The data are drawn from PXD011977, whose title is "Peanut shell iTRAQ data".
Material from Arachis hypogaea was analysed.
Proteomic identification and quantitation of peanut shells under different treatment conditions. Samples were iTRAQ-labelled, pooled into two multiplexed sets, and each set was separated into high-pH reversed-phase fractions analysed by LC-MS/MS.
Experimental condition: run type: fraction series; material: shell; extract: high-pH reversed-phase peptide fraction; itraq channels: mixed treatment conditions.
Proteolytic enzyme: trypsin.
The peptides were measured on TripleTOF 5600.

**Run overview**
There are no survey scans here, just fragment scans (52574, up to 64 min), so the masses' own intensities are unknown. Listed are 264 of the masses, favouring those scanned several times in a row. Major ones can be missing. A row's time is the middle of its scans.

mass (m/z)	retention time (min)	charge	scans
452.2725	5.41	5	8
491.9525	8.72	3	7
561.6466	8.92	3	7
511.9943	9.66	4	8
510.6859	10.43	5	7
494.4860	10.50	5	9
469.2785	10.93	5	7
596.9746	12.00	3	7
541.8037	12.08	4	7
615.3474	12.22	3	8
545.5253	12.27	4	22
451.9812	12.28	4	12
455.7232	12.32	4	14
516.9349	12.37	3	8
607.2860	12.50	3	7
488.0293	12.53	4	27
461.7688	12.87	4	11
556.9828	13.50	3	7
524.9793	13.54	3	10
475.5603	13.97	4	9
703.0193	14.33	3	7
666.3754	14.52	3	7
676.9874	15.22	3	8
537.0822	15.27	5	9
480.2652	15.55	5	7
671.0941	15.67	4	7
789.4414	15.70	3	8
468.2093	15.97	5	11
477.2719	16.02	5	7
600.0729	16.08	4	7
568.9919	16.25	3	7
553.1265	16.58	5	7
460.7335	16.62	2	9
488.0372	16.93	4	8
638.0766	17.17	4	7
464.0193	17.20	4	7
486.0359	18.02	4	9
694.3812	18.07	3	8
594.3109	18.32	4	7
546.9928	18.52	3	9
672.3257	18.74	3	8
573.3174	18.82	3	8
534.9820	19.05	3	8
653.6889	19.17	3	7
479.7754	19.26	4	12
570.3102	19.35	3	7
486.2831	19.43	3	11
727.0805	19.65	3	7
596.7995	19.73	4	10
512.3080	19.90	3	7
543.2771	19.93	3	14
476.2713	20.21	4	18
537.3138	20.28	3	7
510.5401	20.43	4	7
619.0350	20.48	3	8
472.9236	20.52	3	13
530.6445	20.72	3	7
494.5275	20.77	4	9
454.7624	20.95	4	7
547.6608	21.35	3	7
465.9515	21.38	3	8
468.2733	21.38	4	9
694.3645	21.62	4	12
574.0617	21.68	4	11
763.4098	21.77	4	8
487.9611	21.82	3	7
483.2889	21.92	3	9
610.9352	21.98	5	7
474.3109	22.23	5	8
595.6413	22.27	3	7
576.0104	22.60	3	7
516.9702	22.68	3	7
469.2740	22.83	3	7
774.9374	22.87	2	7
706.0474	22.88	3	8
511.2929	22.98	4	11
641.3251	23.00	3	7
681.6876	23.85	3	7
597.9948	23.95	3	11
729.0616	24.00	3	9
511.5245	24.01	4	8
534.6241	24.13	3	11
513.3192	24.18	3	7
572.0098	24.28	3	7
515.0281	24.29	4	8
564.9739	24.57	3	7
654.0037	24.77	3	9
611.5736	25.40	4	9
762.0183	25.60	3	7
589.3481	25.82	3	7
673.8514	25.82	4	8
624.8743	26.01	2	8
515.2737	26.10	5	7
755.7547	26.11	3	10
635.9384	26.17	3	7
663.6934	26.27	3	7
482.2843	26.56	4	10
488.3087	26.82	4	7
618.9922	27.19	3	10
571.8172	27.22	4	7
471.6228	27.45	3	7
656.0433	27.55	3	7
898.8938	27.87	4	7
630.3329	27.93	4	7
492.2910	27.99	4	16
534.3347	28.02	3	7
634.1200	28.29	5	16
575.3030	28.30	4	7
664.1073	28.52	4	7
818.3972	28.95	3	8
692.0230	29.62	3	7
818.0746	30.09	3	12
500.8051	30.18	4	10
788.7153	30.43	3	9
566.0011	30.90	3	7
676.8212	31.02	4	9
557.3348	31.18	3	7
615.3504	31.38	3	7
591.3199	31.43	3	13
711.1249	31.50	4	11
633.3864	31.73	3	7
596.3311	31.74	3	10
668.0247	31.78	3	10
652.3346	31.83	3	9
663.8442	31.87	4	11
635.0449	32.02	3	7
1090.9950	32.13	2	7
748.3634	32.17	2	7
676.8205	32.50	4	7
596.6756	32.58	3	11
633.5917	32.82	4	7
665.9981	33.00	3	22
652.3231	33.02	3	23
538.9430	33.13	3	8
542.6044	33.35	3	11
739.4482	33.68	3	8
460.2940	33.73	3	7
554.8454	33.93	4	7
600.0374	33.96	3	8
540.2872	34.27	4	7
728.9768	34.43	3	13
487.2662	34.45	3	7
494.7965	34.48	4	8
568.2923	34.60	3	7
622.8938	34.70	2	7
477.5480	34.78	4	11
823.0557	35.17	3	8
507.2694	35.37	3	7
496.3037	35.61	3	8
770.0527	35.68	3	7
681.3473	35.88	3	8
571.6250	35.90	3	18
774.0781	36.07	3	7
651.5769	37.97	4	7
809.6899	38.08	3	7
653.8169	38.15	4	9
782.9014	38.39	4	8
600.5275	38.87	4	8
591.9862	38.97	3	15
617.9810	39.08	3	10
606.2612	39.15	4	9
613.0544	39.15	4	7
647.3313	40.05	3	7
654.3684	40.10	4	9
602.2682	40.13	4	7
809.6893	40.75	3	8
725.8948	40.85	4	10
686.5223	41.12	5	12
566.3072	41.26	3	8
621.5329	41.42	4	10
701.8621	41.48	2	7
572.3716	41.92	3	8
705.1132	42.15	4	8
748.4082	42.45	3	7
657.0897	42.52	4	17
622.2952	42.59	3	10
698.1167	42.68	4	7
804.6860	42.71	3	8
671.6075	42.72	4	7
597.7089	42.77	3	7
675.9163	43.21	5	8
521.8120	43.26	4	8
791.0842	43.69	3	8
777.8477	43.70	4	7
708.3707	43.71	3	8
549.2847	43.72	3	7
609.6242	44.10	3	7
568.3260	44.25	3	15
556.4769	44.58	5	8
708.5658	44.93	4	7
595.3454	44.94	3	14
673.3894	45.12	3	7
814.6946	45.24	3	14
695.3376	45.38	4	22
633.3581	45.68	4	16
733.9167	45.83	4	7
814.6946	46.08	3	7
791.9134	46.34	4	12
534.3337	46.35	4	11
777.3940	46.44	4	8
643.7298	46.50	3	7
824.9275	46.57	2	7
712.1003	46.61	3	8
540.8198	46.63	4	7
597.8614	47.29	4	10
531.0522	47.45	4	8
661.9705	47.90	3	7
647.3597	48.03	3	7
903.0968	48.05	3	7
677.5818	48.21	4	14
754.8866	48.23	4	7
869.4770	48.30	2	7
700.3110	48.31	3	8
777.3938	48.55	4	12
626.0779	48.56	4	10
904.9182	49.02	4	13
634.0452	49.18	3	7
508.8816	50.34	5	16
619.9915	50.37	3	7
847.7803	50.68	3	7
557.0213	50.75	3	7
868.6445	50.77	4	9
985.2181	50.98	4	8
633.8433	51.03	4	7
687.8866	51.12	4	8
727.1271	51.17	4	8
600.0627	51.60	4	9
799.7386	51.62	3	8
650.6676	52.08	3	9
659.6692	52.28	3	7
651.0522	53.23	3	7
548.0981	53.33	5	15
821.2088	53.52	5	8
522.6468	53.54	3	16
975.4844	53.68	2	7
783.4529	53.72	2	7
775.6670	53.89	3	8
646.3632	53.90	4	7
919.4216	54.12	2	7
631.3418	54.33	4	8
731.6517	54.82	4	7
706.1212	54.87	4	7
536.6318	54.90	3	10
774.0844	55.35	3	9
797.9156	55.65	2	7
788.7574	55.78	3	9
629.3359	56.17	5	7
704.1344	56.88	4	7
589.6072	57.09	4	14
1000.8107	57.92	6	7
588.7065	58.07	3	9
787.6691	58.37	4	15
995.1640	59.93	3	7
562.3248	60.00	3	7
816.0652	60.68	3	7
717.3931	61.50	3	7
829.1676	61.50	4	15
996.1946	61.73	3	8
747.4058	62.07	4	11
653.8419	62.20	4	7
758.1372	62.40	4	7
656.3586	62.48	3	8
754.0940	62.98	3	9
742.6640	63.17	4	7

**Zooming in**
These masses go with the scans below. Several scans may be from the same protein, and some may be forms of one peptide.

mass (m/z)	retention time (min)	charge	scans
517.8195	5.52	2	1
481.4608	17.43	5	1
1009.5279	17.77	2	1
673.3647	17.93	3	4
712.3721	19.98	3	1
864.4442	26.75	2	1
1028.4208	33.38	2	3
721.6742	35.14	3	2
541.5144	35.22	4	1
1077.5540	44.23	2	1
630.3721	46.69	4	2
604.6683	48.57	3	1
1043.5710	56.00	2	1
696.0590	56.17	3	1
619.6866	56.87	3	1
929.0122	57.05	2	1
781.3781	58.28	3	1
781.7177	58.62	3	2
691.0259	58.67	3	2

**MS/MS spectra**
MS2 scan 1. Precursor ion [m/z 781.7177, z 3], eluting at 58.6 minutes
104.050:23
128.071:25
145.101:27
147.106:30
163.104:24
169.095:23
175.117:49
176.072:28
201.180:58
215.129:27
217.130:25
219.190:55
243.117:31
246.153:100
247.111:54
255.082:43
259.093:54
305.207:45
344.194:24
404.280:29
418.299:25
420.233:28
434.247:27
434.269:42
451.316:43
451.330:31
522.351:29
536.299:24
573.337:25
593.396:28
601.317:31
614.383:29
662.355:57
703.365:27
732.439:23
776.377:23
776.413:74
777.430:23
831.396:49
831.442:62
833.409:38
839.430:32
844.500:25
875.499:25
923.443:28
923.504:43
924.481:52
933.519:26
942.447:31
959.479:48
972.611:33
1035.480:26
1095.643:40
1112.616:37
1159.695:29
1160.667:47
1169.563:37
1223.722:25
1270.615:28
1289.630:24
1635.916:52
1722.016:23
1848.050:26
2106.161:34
Suggested sequence: [iTRAQ8plex]-ELDNFMDTLQEEIVDAR selected as M+1
How sure: 0.90
From: WIT1/2 N-terminal helical bundle domain-containing protein (Ahy_A05g022114, A0A445CZR8)
Peak assignments: {"104.050": "immonium M", "175.117": "y1", "246.153": "y2", "434.247": "b1", "573.337": "y5", "662.355": "b3", "776.413": "b4", "942.447": "y8-NH3", "959.479": "y8", "1169.563": "b7", "1270.615": "b8"}

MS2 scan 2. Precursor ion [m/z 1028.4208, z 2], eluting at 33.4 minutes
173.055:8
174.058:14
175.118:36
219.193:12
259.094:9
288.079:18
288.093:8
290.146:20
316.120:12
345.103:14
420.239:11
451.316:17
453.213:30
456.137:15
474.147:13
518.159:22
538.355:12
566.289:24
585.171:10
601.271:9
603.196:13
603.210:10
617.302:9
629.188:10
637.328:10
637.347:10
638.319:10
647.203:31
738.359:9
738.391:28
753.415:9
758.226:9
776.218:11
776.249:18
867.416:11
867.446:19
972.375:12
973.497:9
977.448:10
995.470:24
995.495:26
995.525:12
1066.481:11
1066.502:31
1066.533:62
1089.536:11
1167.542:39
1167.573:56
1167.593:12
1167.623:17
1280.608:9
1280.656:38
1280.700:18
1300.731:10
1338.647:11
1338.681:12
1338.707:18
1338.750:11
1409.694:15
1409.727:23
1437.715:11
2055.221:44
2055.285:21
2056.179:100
Suggested sequence: [Acetyl]-MDGDGEELTAQETALYDR
How sure: 0.99
From: Ubiquitin-like 1-activating enzyme E1A (Ahy_A06g027398, A0A445CNJ3)
Peak assignments: {"174.058": "b1", "175.118": "y1", "290.146": "y2", "345.103": "DGDG internal", "453.213": "y3", "518.159": "b5", "566.289": "y4", "629.188": "b6-H2O", "637.328": "y5", "647.203": "b6", "738.391": "y6", "758.226": "b7-H2O", "776.249": "b7", "867.416": "y7", "972.375": "b9-H2O", "995.470": "y8", "1066.502": "y9", "1167.573": "y10", "1280.656": "y11", "1409.694": "y12"}

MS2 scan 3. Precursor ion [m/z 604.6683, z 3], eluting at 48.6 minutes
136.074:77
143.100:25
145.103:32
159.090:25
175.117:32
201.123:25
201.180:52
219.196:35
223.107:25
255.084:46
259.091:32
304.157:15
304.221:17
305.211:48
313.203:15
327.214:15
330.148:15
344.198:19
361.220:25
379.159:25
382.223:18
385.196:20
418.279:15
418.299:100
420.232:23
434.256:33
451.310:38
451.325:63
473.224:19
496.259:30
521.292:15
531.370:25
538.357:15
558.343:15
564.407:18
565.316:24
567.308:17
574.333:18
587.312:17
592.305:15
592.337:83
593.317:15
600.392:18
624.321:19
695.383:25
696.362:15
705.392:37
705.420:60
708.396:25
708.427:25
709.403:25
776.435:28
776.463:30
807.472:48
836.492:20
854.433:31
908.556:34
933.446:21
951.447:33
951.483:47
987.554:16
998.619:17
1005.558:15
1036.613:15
Suggested sequence: [iTRAQ8plex]-ESALAQTVVTFVSR
How sure: 0.99
From: DUF642 domain-containing protein (Ahy_A09g046624, A0A445BQB5)
Peak assignments: {"175.117": "y1", "305.211": "intact tag", "344.198": "y3-NH3", "361.220": "y3", "434.256": "b1", "521.292": "b2", "592.305": "y5-NH3", "705.420": "b4", "708.396": "y6", "776.435": "b5", "807.472": "y7", "987.554": "b7-H2O", "1005.558": "b7"}

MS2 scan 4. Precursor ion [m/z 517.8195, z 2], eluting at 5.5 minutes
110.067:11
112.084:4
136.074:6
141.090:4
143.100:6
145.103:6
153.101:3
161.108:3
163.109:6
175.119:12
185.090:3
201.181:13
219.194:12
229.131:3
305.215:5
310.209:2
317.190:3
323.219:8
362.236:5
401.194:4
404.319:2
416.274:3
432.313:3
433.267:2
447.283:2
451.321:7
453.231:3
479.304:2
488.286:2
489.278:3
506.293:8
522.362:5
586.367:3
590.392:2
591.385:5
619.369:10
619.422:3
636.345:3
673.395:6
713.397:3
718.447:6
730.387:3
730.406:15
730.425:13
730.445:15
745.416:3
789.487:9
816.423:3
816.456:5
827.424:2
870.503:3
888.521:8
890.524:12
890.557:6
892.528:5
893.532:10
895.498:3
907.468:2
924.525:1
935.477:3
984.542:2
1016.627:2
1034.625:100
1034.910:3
Suggested sequence: [iTRAQ8plex]-GSGIVAAR
How sure: 0.99
From: Small ribosomal subunit protein uS5 (Ahy_A03g010797, A0A445DNJ4)
Peak assignments: {"175.119": "y1", "229.131": "y2-NH3", "305.215": "intact tag", "317.190": "y3", "362.236": "b1", "488.286": "b3-H2O", "506.293": "b3", "586.367": "y6", "619.369": "b4", "673.395": "y7", "718.447": "b5", "789.487": "b6", "1034.625": "parent"}

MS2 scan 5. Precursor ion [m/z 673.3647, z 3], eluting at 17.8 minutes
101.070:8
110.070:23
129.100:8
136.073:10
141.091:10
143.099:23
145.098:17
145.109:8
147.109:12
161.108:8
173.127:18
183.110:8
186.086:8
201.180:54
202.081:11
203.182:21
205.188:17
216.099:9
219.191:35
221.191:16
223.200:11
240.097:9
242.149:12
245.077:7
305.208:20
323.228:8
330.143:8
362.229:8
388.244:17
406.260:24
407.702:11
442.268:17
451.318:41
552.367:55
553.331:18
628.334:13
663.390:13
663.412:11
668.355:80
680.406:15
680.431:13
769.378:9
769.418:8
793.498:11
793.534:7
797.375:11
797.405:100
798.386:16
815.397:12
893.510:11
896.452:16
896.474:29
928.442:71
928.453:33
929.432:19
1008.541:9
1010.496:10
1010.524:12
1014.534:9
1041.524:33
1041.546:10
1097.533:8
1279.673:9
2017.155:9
Suggested sequence: [iTRAQ8plex]-TFDEVNSQLQTK[iTRAQ8plex]
How sure: 0.99
From: ATP synthase subunit d, mitochondrial (Ahy_A09g041504, A0A444XT34)
Peak assignments: {"101.070": "immonium Q", "330.143": "NSQ internal", "406.260": "b1", "451.318": "y1", "552.367": "y2", "553.331": "b2", "663.390": "y3-NH3", "668.355": "b3", "680.431": "y3", "793.498": "y4", "797.405": "b4", "896.474": "b5", "1010.496": "b6", "1097.533": "b7"}

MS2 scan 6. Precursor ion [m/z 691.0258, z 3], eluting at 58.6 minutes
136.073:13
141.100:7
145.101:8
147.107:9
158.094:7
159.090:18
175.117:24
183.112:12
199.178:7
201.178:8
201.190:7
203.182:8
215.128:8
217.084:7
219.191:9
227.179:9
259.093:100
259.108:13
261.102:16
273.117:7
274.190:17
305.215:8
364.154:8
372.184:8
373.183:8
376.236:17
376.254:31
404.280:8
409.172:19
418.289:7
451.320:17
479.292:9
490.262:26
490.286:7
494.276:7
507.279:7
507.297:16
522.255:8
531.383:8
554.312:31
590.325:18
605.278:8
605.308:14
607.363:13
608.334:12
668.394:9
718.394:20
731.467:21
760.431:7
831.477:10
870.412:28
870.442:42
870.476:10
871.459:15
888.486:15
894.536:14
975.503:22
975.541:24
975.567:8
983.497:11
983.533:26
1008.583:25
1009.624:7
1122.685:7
Suggested sequence: [iTRAQ8plex]-AMTFDLLSGILDSEVR
How sure: 0.99
From: WIT1/2 N-terminal helical bundle domain-containing protein (Ahy_A05g022114, A0A445CZR8)
Peak assignments: {"158.094": "y1-NH3", "175.117": "y1", "274.190": "y2", "305.215": "intact tag", "364.154": "TFD internal", "376.254": "b1", "479.292": "a2", "490.262": "y4", "507.297": "b2", "590.325": "b3-H2O", "605.278": "y5", "608.334": "b3", "831.477": "y7", "870.442": "b5", "870.476": "y8-H2O", "871.459": "y8-NH3", "888.486": "y8", "975.503": "y9", "983.533": "b6"}

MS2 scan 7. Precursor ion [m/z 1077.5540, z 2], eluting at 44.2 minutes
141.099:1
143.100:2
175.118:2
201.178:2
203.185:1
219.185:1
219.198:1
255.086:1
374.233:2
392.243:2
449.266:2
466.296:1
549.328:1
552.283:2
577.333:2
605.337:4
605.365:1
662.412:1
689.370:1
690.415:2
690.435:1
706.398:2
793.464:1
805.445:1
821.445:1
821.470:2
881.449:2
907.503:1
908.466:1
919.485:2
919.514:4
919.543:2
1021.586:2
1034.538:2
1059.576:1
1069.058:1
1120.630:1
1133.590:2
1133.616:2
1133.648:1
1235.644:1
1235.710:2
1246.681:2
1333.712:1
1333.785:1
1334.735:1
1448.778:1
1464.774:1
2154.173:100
Suggested sequence: [iTRAQ8plex]-SGQLMSIVDNVTPGIYR
How sure: 0.99
From: Uric acid degradation bifunctional protein TTL (DS421_19g643820, A0A6B9V524)
Peak assignments: {"175.118": "y1", "392.243": "b1", "449.266": "b2", "549.328": "a3", "577.333": "b3", "605.337": "y5", "662.412": "a4", "689.370": "y6-NH3", "690.415": "b4", "706.398": "y6", "805.445": "y7", "821.445": "b5", "908.466": "b6", "919.514": "y8", "1034.538": "y9", "1069.058": "parent-NH3++", "1120.630": "b8", "1133.590": "y10", "1235.644": "b9", "1246.681": "y11", "1333.712": "y12", "1448.778": "b11", "1464.774": "y13"}

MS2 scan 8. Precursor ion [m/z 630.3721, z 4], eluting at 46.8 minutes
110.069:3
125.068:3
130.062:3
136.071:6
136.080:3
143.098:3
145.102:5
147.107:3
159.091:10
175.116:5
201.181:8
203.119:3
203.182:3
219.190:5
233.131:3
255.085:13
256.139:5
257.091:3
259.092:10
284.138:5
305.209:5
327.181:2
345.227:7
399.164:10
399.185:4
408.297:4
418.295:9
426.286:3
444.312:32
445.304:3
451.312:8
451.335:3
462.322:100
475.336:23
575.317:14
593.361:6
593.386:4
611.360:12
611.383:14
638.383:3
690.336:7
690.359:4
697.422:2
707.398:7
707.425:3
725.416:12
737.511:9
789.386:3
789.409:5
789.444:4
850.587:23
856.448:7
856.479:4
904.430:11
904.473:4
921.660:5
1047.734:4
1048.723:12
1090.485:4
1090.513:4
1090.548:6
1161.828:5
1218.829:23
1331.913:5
Suggested sequence: [iTRAQ8plex]-K[iTRAQ8plex]LVVLGIPWDVDTEGLR
How sure: 0.99
From: RRM domain-containing protein (Ahy_B05g079566, A0A444ZAA2)
Peak assignments: {"159.091": "immonium W", "175.116": "y1", "305.209": "intact tag", "345.227": "y3", "399.164": "PWD internal", "475.336": "b3++", "575.317": "y5", "690.336": "y6", "737.511": "b1", "789.409": "y7", "850.587": "b2", "904.430": "y8", "921.660": "a3", "1048.723": "b4", "1090.513": "y9", "1161.828": "b5", "1218.829": "b6", "1331.913": "b7"}

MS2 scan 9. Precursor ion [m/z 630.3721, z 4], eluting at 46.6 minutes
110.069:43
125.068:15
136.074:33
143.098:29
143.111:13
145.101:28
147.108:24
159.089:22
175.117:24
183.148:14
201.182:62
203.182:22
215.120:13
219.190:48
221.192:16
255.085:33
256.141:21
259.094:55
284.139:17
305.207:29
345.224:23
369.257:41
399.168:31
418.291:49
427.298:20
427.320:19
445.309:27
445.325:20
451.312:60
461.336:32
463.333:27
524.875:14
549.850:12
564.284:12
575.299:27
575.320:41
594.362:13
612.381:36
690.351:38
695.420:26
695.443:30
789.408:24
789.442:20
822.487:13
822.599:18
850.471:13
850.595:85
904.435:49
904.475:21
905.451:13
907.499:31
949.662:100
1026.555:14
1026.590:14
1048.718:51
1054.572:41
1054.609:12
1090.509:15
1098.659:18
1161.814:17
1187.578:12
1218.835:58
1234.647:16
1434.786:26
The same precursor as scan 8 and at about the same time. Recurring here: that scan's b6, y1, y3, y5, y6, y7, y8 and y9.
Suggested sequence: [iTRAQ8plex]-K[iTRAQ8plex]LVVLGIPWDVDTEGLR
How sure: 0.99
From: RRM domain-containing protein (Ahy_B05g079566, A0A444ZAA2)
Peak assignments: {"175.117": "y1", "345.224": "y3", "369.257": "b1++", "524.875": "b4++", "575.320": "y5", "690.351": "y6", "789.408": "y7", "822.599": "a2", "850.595": "b2", "904.435": "y8", "949.662": "b3", "1048.718": "b4", "1090.509": "y9", "1161.814": "b5", "1187.578": "y10", "1218.835": "b6"}

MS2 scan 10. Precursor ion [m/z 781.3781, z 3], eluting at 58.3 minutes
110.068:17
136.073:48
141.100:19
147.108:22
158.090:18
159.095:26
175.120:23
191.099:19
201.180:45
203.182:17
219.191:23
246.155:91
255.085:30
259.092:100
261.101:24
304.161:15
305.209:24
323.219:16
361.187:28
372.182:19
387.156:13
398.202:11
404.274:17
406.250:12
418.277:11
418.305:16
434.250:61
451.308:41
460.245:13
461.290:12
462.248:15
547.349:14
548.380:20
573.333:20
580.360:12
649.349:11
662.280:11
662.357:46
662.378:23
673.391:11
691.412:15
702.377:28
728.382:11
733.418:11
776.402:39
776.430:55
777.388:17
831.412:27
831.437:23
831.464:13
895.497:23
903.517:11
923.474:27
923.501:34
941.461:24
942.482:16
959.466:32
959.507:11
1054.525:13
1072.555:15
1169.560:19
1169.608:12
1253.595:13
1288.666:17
Suggested sequence: [iTRAQ8plex]-ELDNFMDTLQEEIVDAR
How sure: 0.99
From: WIT1/2 N-terminal helical bundle domain-containing protein (Ahy_A05g022114, A0A445CZR8)
Peak assignments: {"158.090": "y1-NH3", "175.120": "y1", "246.155": "y2", "305.209": "intact tag", "361.187": "y3", "434.250": "b1", "460.245": "y4", "547.349": "b2", "573.333": "y5", "662.357": "b3", "702.377": "y6", "776.402": "b4", "831.412": "y7", "923.474": "b5", "941.461": "y8-H2O", "959.466": "y8", "1054.525": "b6", "1072.555": "y9", "1169.560": "b7"}

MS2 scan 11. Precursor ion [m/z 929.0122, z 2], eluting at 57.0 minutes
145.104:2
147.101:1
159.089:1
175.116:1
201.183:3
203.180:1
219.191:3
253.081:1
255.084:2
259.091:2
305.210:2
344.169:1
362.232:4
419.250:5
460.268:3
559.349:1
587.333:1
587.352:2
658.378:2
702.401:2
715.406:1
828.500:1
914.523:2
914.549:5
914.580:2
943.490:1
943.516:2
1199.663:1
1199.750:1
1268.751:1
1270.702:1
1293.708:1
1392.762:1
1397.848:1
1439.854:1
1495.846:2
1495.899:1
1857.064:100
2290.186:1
Suggested sequence: [iTRAQ8plex]-GGPAAGIDVLLEVWR
How sure: 0.99
From: Uric acid degradation bifunctional protein TTL (DS421_19g643820, A0A6B9V524)
Peak assignments: {"159.089": "immonium W", "175.116": "y1", "344.169": "y2-NH3", "362.232": "b1", "419.250": "b2", "460.268": "y3", "559.349": "a4", "587.352": "b4", "658.378": "b5", "702.401": "y5", "715.406": "b6", "828.500": "b7", "914.549": "y7", "943.516": "b8", "1199.663": "y10", "1268.751": "b11", "1270.702": "y11", "1495.846": "y14", "1857.064": "parent"}

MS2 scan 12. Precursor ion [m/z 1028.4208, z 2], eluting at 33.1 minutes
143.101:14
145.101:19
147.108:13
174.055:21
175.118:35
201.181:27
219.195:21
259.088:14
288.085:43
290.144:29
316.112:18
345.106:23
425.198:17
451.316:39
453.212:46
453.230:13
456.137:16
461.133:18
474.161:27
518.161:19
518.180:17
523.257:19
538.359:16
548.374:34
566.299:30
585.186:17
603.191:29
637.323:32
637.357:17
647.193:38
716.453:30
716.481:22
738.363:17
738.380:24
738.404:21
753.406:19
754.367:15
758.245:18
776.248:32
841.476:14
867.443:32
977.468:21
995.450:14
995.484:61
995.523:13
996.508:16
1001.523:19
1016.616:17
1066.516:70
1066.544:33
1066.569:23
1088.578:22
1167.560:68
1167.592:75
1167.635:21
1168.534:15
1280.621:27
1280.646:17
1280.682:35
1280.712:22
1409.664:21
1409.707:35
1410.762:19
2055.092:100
The same precursor as scan 2 and at about the same time. Shared peaks include that scan's y4, y5, y6, y8, y9, y10, y11 and y12.
Suggested sequence: [Acetyl]-MDGDGEELTAQETALYDR
How sure: 0.99
From: Ubiquitin-like 1-activating enzyme E1A (Ahy_A06g027398, A0A445CNJ3)
Peak assignments: {"174.055": "b1", "175.118": "y1", "288.085": "DGD internal", "290.144": "y2", "316.112": "GEE internal", "345.106": "DGDG internal", "453.212": "y3", "461.133": "b4", "518.161": "b5", "566.299": "y4", "637.323": "y5", "647.193": "b6", "738.380": "y6", "776.248": "b7", "977.468": "y8-H2O", "995.484": "y8", "1066.516": "y9", "1167.560": "y10", "1280.646": "y11", "1409.707": "y12"}

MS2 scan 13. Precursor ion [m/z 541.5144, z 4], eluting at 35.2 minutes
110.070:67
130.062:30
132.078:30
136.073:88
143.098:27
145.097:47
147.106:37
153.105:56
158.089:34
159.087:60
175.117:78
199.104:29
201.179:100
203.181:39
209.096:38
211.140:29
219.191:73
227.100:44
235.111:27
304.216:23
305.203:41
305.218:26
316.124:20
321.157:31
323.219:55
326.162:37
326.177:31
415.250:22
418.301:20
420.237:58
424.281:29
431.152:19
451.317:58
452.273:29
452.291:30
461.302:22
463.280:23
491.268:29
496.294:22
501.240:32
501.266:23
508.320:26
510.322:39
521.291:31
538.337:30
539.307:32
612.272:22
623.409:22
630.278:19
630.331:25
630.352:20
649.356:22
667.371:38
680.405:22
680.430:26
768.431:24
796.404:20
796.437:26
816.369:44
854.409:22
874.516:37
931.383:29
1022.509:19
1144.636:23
Suggested sequence: [iTRAQ8plex]-FSQEPEPIDWEYYR
How sure: 0.99
From: ATP synthase subunit d, mitochondrial (Ahy_A09g041504, A0A444XT34)
Peak assignments: {"136.073": "immonium Y", "158.089": "y1-NH3", "159.087": "immonium W", "175.117": "y1", "321.157": "y2-NH3", "424.281": "a1", "431.152": "DWE internal", "452.273": "b1", "501.240": "y3", "521.291": "b2-H2O", "539.307": "b2", "612.272": "y4-H2O", "630.278": "y4", "649.356": "b3-H2O", "667.371": "b3", "796.404": "b4", "816.369": "y5", "931.383": "y6", "1022.509": "b6"}

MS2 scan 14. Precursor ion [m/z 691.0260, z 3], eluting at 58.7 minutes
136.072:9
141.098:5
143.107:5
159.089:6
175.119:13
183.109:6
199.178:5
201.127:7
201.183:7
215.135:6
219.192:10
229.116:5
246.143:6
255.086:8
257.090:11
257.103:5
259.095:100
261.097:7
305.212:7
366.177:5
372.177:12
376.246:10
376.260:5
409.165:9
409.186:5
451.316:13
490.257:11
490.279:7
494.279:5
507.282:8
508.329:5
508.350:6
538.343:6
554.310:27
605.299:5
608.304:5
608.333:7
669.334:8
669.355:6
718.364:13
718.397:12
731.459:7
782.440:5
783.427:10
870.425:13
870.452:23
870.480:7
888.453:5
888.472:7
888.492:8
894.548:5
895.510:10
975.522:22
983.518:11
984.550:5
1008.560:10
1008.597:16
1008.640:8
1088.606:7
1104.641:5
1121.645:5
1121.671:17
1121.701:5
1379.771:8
Same precursor as scan 6 and at about the same time. Recurring here: scan 6's b1, b3, b5, b6, y1, y4, y8 and y9.
Suggested sequence: [iTRAQ8plex]-AMTFDLLSGILDSEVR
How sure: 0.99
From: WIT1/2 N-terminal helical bundle domain-containing protein (Ahy_A05g022114, A0A445CZR8)
Peak assignments: {"175.119": "y1", "305.212": "intact tag", "376.246": "b1", "490.257": "y4", "507.282": "b2", "605.299": "y5", "608.333": "b3", "718.364": "y6", "870.425": "b5", "870.480": "y8-H2O", "888.472": "y8", "975.522": "y9", "983.518": "b6", "1088.606": "y10"}

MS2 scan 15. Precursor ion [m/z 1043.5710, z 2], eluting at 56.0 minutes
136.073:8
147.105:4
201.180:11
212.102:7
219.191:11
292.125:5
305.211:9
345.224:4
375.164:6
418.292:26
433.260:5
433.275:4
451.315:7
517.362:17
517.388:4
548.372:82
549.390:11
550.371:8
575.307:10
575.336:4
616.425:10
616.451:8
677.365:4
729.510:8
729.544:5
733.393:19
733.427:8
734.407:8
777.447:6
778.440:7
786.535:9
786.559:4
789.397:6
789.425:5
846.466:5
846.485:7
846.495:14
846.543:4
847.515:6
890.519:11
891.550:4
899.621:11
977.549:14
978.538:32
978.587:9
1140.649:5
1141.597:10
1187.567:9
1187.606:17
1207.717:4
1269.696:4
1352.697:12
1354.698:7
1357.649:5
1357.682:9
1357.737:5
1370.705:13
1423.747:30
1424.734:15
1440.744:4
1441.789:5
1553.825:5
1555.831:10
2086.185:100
Relative to scan 8, this peptide measures about 432.33 Da lighter. Shared peaks include that scan's y3, y5 and y7. Shifted by that mass: scan 8's b5 to 729.510 (b4 here).
Suggested sequence: [iTRAQ8plex]-LVVLGIPWDVDTEGLR
How sure: 0.99
From: RRM domain-containing protein (Ahy_B05g079566, A0A444ZAA2)
Peak assignments: {"305.211": "intact tag", "345.224": "y3", "418.292": "b1", "517.362": "b2", "575.307": "y5", "616.425": "b3", "729.510": "b4", "786.535": "b5", "789.397": "y7", "899.621": "b6", "1187.567": "y10", "1357.682": "y12", "2086.185": "parent"}

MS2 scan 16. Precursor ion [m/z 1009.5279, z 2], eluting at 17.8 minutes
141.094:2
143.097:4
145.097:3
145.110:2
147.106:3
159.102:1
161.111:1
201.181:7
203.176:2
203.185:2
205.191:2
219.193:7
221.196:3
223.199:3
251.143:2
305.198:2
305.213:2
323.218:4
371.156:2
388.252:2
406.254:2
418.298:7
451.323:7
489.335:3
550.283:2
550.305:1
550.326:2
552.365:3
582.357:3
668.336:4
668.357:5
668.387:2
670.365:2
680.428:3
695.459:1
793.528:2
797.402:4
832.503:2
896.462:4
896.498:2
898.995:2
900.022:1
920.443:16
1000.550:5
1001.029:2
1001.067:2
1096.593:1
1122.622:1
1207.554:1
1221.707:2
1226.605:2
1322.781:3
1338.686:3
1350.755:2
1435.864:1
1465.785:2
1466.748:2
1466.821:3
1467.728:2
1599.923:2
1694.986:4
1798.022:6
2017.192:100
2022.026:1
The same neutral mass as scan 5, at another charge and at about the same time. The peaks in common include that scan's b1, b3, b4, b5, y1, y2 and y3.
Suggested sequence: [iTRAQ8plex]-TFDEVNSQLQTK[iTRAQ8plex]
How sure: 0.99
From: ATP synthase subunit d, mitochondrial (Ahy_A09g041504, A0A444XT34)
Peak assignments: {"305.213": "intact tag", "406.254": "b1", "451.323": "y1", "552.365": "y2", "668.357": "b3", "680.428": "y3", "797.402": "b4", "896.462": "b5", "1000.550": "parent-H2O++", "1001.029": "parent-NH3++", "1122.622": "y7", "1221.707": "y8", "1338.686": "b9", "1350.755": "y9", "1465.785": "y10", "1466.748": "b10"}

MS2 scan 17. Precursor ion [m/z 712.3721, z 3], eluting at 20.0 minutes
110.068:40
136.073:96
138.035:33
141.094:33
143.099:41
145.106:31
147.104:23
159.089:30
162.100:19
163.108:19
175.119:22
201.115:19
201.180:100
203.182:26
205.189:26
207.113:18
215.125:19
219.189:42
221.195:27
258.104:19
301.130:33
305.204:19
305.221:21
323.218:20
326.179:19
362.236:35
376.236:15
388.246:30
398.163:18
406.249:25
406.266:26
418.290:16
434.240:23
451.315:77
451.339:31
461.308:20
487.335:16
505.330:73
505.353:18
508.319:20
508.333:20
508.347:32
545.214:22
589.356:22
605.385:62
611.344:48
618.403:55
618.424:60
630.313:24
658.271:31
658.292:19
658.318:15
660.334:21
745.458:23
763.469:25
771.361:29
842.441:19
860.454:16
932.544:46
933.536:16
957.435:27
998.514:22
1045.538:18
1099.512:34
Suggested sequence: [iTRAQ8plex]-TVLEQGLDSNYC[Carbamidomethyl]K[iTRAQ8plex]
How sure: 0.99
From: Major facilitator superfamily (MFS) profile domain-containing protein (Ahy_B05g078617, A0A444Z7N5)
Peak assignments: {"406.266": "b1", "451.315": "y1", "505.330": "b2", "611.344": "y2", "618.403": "b3", "932.544": "b6"}

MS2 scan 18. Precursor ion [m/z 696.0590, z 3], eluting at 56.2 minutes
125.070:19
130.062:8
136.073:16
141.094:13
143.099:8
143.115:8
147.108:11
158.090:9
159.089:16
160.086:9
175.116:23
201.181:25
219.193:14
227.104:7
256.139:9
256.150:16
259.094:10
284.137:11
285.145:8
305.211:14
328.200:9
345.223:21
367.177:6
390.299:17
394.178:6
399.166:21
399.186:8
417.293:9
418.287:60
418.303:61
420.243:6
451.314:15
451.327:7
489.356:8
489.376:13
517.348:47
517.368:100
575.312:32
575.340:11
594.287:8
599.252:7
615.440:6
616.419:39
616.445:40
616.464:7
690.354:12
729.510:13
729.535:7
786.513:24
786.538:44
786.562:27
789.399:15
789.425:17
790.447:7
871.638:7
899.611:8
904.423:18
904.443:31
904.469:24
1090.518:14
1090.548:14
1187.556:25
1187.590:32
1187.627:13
The same neutral mass as scan 15, at another charge and at about the same time. The peaks in common include scan 15's b2, b4, b5, b6, y3, y5, y7 and y10.
Suggested sequence: [iTRAQ8plex]-LVVLGIPWDVDTEGLR
How sure: 0.99
From: RRM domain-containing protein (Ahy_B05g079566, A0A444ZAA2)
Peak assignments: {"158.090": "y1-NH3", "159.089": "immonium W", "175.116": "y1", "284.137": "PW internal", "305.211": "intact tag", "328.200": "y3-NH3", "345.223": "y3", "390.299": "a1", "399.166": "PWD internal", "418.303": "b1", "489.376": "a2", "517.368": "b2", "575.312": "y5", "594.287": "y10++", "616.445": "b3", "690.354": "y6", "729.510": "b4", "786.538": "b5", "789.399": "y7", "899.611": "b6", "904.443": "y8", "1090.518": "y9", "1187.556": "y10"}

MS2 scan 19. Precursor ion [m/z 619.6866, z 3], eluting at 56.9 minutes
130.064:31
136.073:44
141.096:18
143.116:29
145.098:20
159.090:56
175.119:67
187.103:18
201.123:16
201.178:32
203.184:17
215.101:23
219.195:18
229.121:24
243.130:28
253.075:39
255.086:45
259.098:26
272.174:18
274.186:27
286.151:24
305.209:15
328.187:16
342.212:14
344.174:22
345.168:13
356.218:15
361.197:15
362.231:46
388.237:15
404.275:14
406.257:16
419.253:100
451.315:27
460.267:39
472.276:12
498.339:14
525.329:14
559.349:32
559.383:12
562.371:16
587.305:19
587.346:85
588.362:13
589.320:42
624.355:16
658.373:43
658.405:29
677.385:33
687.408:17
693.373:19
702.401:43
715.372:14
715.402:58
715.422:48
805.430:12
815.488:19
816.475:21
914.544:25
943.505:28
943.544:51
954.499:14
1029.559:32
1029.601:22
The same neutral mass as scan 11, at another charge and at about the same time. The peaks in common include that scan's b4, b5, b6, b8, y1, y3, y5 and y7.
Suggested sequence: [iTRAQ8plex]-GGPAAGIDVLLEVWR
How sure: 0.99
From: Uric acid degradation bifunctional protein TTL (DS421_19g643820, A0A6B9V524)
Peak assignments: {"159.090": "immonium W", "175.119": "y1", "215.101": "DV internal", "286.151": "y4-H2O++", "305.209": "intact tag", "328.187": "IDV internal", "344.174": "y2-NH3", "356.218": "LLE internal", "361.197": "y2", "362.231": "b1", "419.253": "b2", "460.267": "y3", "559.349": "a4", "587.346": "b4", "589.320": "y4", "658.373": "b5", "687.408": "a6", "702.401": "y5", "715.402": "b6", "815.488": "y6", "914.544": "y7", "943.505": "b8", "1029.559": "y8"}

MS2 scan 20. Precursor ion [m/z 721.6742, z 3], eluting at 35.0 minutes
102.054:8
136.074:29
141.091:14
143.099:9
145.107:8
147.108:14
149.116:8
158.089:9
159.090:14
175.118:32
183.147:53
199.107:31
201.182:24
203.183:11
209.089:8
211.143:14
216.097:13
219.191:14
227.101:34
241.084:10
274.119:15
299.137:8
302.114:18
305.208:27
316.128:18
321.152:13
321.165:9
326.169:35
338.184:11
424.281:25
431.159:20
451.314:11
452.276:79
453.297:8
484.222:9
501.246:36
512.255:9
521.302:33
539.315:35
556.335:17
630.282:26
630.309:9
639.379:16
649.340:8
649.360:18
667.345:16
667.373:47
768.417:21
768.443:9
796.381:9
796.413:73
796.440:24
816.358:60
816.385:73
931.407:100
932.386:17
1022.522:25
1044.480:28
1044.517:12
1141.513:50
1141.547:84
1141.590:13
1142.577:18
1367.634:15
The same neutral mass as scan 13, at another charge and at about the same time. Recurring here: that scan's b2, b3, b4, b6, y1, y3, y4 and y5.
Suggested sequence: [iTRAQ8plex]-FSQEPEPIDWEYYR
How sure: 0.99
From: ATP synthase subunit d, mitochondrial (Ahy_A09g041504, A0A444XT34)
Peak assignments: {"136.074": "immonium Y", "158.089": "y1-NH3", "159.090": "immonium W", "175.118": "y1", "199.107": "EP-CO internal", "211.143": "PI internal", "216.097": "SQ internal", "227.101": "EP internal", "274.119": "DW-CO internal", "302.114": "DW internal", "316.128": "WE internal", "321.152": "y2-NH3", "326.169": "PID internal", "338.184": "y2", "424.281": "a1", "431.159": "DWE internal", "452.276": "b1", "484.222": "y3-NH3", "501.246": "y3", "512.255": "PIDW internal", "521.302": "b2-H2O", "539.315": "b2", "630.282": "y4", "639.379": "a3", "649.360": "b3-H2O", "667.373": "b3", "768.417": "a4", "796.413": "b4", "816.358": "y5", "931.407": "y6", "1022.522": "b6", "1044.480": "y7", "1141.547": "y8", "1367.634": "y10"}

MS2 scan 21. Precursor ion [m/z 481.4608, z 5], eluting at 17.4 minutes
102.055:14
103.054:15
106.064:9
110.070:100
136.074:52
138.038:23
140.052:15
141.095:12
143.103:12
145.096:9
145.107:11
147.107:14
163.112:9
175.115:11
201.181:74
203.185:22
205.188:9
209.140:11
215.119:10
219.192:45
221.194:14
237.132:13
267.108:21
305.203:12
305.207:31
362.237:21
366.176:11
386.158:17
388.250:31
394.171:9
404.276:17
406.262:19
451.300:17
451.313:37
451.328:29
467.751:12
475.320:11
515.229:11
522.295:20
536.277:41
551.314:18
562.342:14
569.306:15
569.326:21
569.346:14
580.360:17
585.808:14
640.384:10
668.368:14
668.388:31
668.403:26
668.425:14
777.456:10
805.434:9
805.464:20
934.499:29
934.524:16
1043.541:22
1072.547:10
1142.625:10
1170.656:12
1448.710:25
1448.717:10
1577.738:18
Suggested sequence: [iTRAQ8plex]-TYVHEHVYDEFVEK[iTRAQ8plex]
How sure: 0.99
From: aldehyde dehydrogenase (NAD(+)) (Ahy_A03g011066, A0A445DPK7)
Peak assignments: {"102.055": "immonium E", "110.070": "immonium H", "136.074": "immonium Y", "366.176": "VHE internal", "406.262": "b1", "451.313": "y1", "467.751": "b5++", "536.277": "b6++", "551.314": "b2-H2O", "562.342": "y2-H2O", "569.326": "b2", "580.360": "y2", "585.808": "b7++", "668.388": "b3", "777.456": "a4", "805.464": "b4", "934.499": "b5", "1448.710": "b9", "1577.738": "b10"}

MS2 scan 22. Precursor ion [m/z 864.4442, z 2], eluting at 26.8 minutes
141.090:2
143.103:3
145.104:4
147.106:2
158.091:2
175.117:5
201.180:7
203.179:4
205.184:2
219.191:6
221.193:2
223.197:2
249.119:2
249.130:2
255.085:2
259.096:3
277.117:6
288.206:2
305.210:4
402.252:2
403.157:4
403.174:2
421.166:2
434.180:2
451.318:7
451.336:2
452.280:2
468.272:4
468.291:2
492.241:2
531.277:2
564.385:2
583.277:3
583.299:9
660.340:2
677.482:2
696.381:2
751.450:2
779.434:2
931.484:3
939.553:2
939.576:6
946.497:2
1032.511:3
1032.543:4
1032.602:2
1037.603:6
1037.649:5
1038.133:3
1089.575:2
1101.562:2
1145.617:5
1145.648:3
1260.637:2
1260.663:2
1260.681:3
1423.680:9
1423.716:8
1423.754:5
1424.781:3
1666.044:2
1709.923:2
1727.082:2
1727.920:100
Suggested sequence: [iTRAQ8plex]-YDITGLTEENLR
How sure: 0.99
From: Protein kinase domain-containing protein (Ahy_B08g094397, A0A444Y8U4)
Peak assignments: {"158.091": "y1-NH3", "175.117": "y1", "288.206": "y2", "402.252": "y3", "468.272": "b1", "583.299": "b2", "660.340": "y5", "696.381": "b3", "779.434": "b4-H2O", "931.484": "y8", "1032.543": "y9", "1145.617": "y10", "1260.637": "y11", "1423.680": "b10-NH3", "1727.920": "parent"}

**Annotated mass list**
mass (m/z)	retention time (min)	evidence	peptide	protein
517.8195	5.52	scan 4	[iTRAQ8plex]-GSGIVAAR	Small ribosomal subunit protein uS5 (A0A445DNJ4)
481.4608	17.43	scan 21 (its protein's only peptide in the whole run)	[iTRAQ8plex]-TYVHEHVYDEFVEK[iTRAQ8plex]	aldehyde dehydrogenase (NAD(+)) (A0A445DPK7) (rests on one peptide)
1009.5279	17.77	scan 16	[iTRAQ8plex]-TFDEVNSQLQTK[iTRAQ8plex]	ATP synthase subunit d, mitochondrial (A0A444XT34)
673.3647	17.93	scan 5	[iTRAQ8plex]-TFDEVNSQLQTK[iTRAQ8plex]	ATP synthase subunit d, mitochondrial (A0A444XT34)
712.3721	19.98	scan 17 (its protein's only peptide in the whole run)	[iTRAQ8plex]-TVLEQGLDSNYC[Carbamidomethyl]K[iTRAQ8plex]	Major facilitator superfamily (MFS) profile domain-containing protein (A0A444Z7N5) (rests on one peptide)
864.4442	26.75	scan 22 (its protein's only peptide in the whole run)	[iTRAQ8plex]-YDITGLTEENLR	Protein kinase domain-containing protein (A0A444Y8U4) (rests on one peptide)
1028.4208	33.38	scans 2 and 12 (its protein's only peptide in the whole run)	[Acetyl]-MDGDGEELTAQETALYDR	Ubiquitin-like 1-activating enzyme E1A (A0A445CNJ3) (rests on one peptide)
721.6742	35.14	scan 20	[iTRAQ8plex]-FSQEPEPIDWEYYR	ATP synthase subunit d, mitochondrial (A0A444XT34)
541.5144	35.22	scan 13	[iTRAQ8plex]-FSQEPEPIDWEYYR	ATP synthase subunit d, mitochondrial (A0A444XT34)
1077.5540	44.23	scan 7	[iTRAQ8plex]-SGQLMSIVDNVTPGIYR	Uric acid degradation bifunctional protein TTL (A0A6B9V524)
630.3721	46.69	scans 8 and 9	[iTRAQ8plex]-K[iTRAQ8plex]LVVLGIPWDVDTEGLR	RRM domain-containing protein (A0A444ZAA2)
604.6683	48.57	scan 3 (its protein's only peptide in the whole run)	[iTRAQ8plex]-ESALAQTVVTFVSR	DUF642 domain-containing protein (A0A445BQB5) (rests on one peptide)
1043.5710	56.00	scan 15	[iTRAQ8plex]-LVVLGIPWDVDTEGLR	RRM domain-containing protein (A0A444ZAA2)
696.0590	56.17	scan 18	[iTRAQ8plex]-LVVLGIPWDVDTEGLR	RRM domain-containing protein (A0A444ZAA2)
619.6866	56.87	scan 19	[iTRAQ8plex]-GGPAAGIDVLLEVWR	Uric acid degradation bifunctional protein TTL (A0A6B9V524)
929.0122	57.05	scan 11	[iTRAQ8plex]-GGPAAGIDVLLEVWR	Uric acid degradation bifunctional protein TTL (A0A6B9V524)
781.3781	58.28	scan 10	[iTRAQ8plex]-ELDNFMDTLQEEIVDAR	WIT1/2 N-terminal helical bundle domain-containing protein (A0A445CZR8)
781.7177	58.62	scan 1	[iTRAQ8plex]-ELDNFMDTLQEEIVDAR selected as M+1	WIT1/2 N-terminal helical bundle domain-containing protein (A0A445CZR8)
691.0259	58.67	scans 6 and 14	[iTRAQ8plex]-AMTFDLLSGILDSEVR	WIT1/2 N-terminal helical bundle domain-containing protein (A0A445CZR8)

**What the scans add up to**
- Scans 1, 6, 10 and 14: 2 peptides of WIT1/2 N-terminal helical bundle domain-containing protein (Ahy_A05g022114, A0A445CZR8). These scans cover residues 94-126 of its 663 residues.
- Scans 5, 13, 16 and 20: 2 peptides of ATP synthase subunit d, mitochondrial (Ahy_A09g041504, A0A444XT34). These scans cover residues 43-68 of its 168 residues.
- Scans 7, 11 and 19: 2 peptides of Uric acid degradation bifunctional protein TTL (DS421_19g643820, A0A6B9V524). These scans cover residues 227-241 and 271-287 of its 336 residues.
- Scans 8, 9, 15 and 18: 2 peptides of RRM domain-containing protein (Ahy_B05g079566, A0A444ZAA2). These scans cover residues 433-449 of its 800 residues.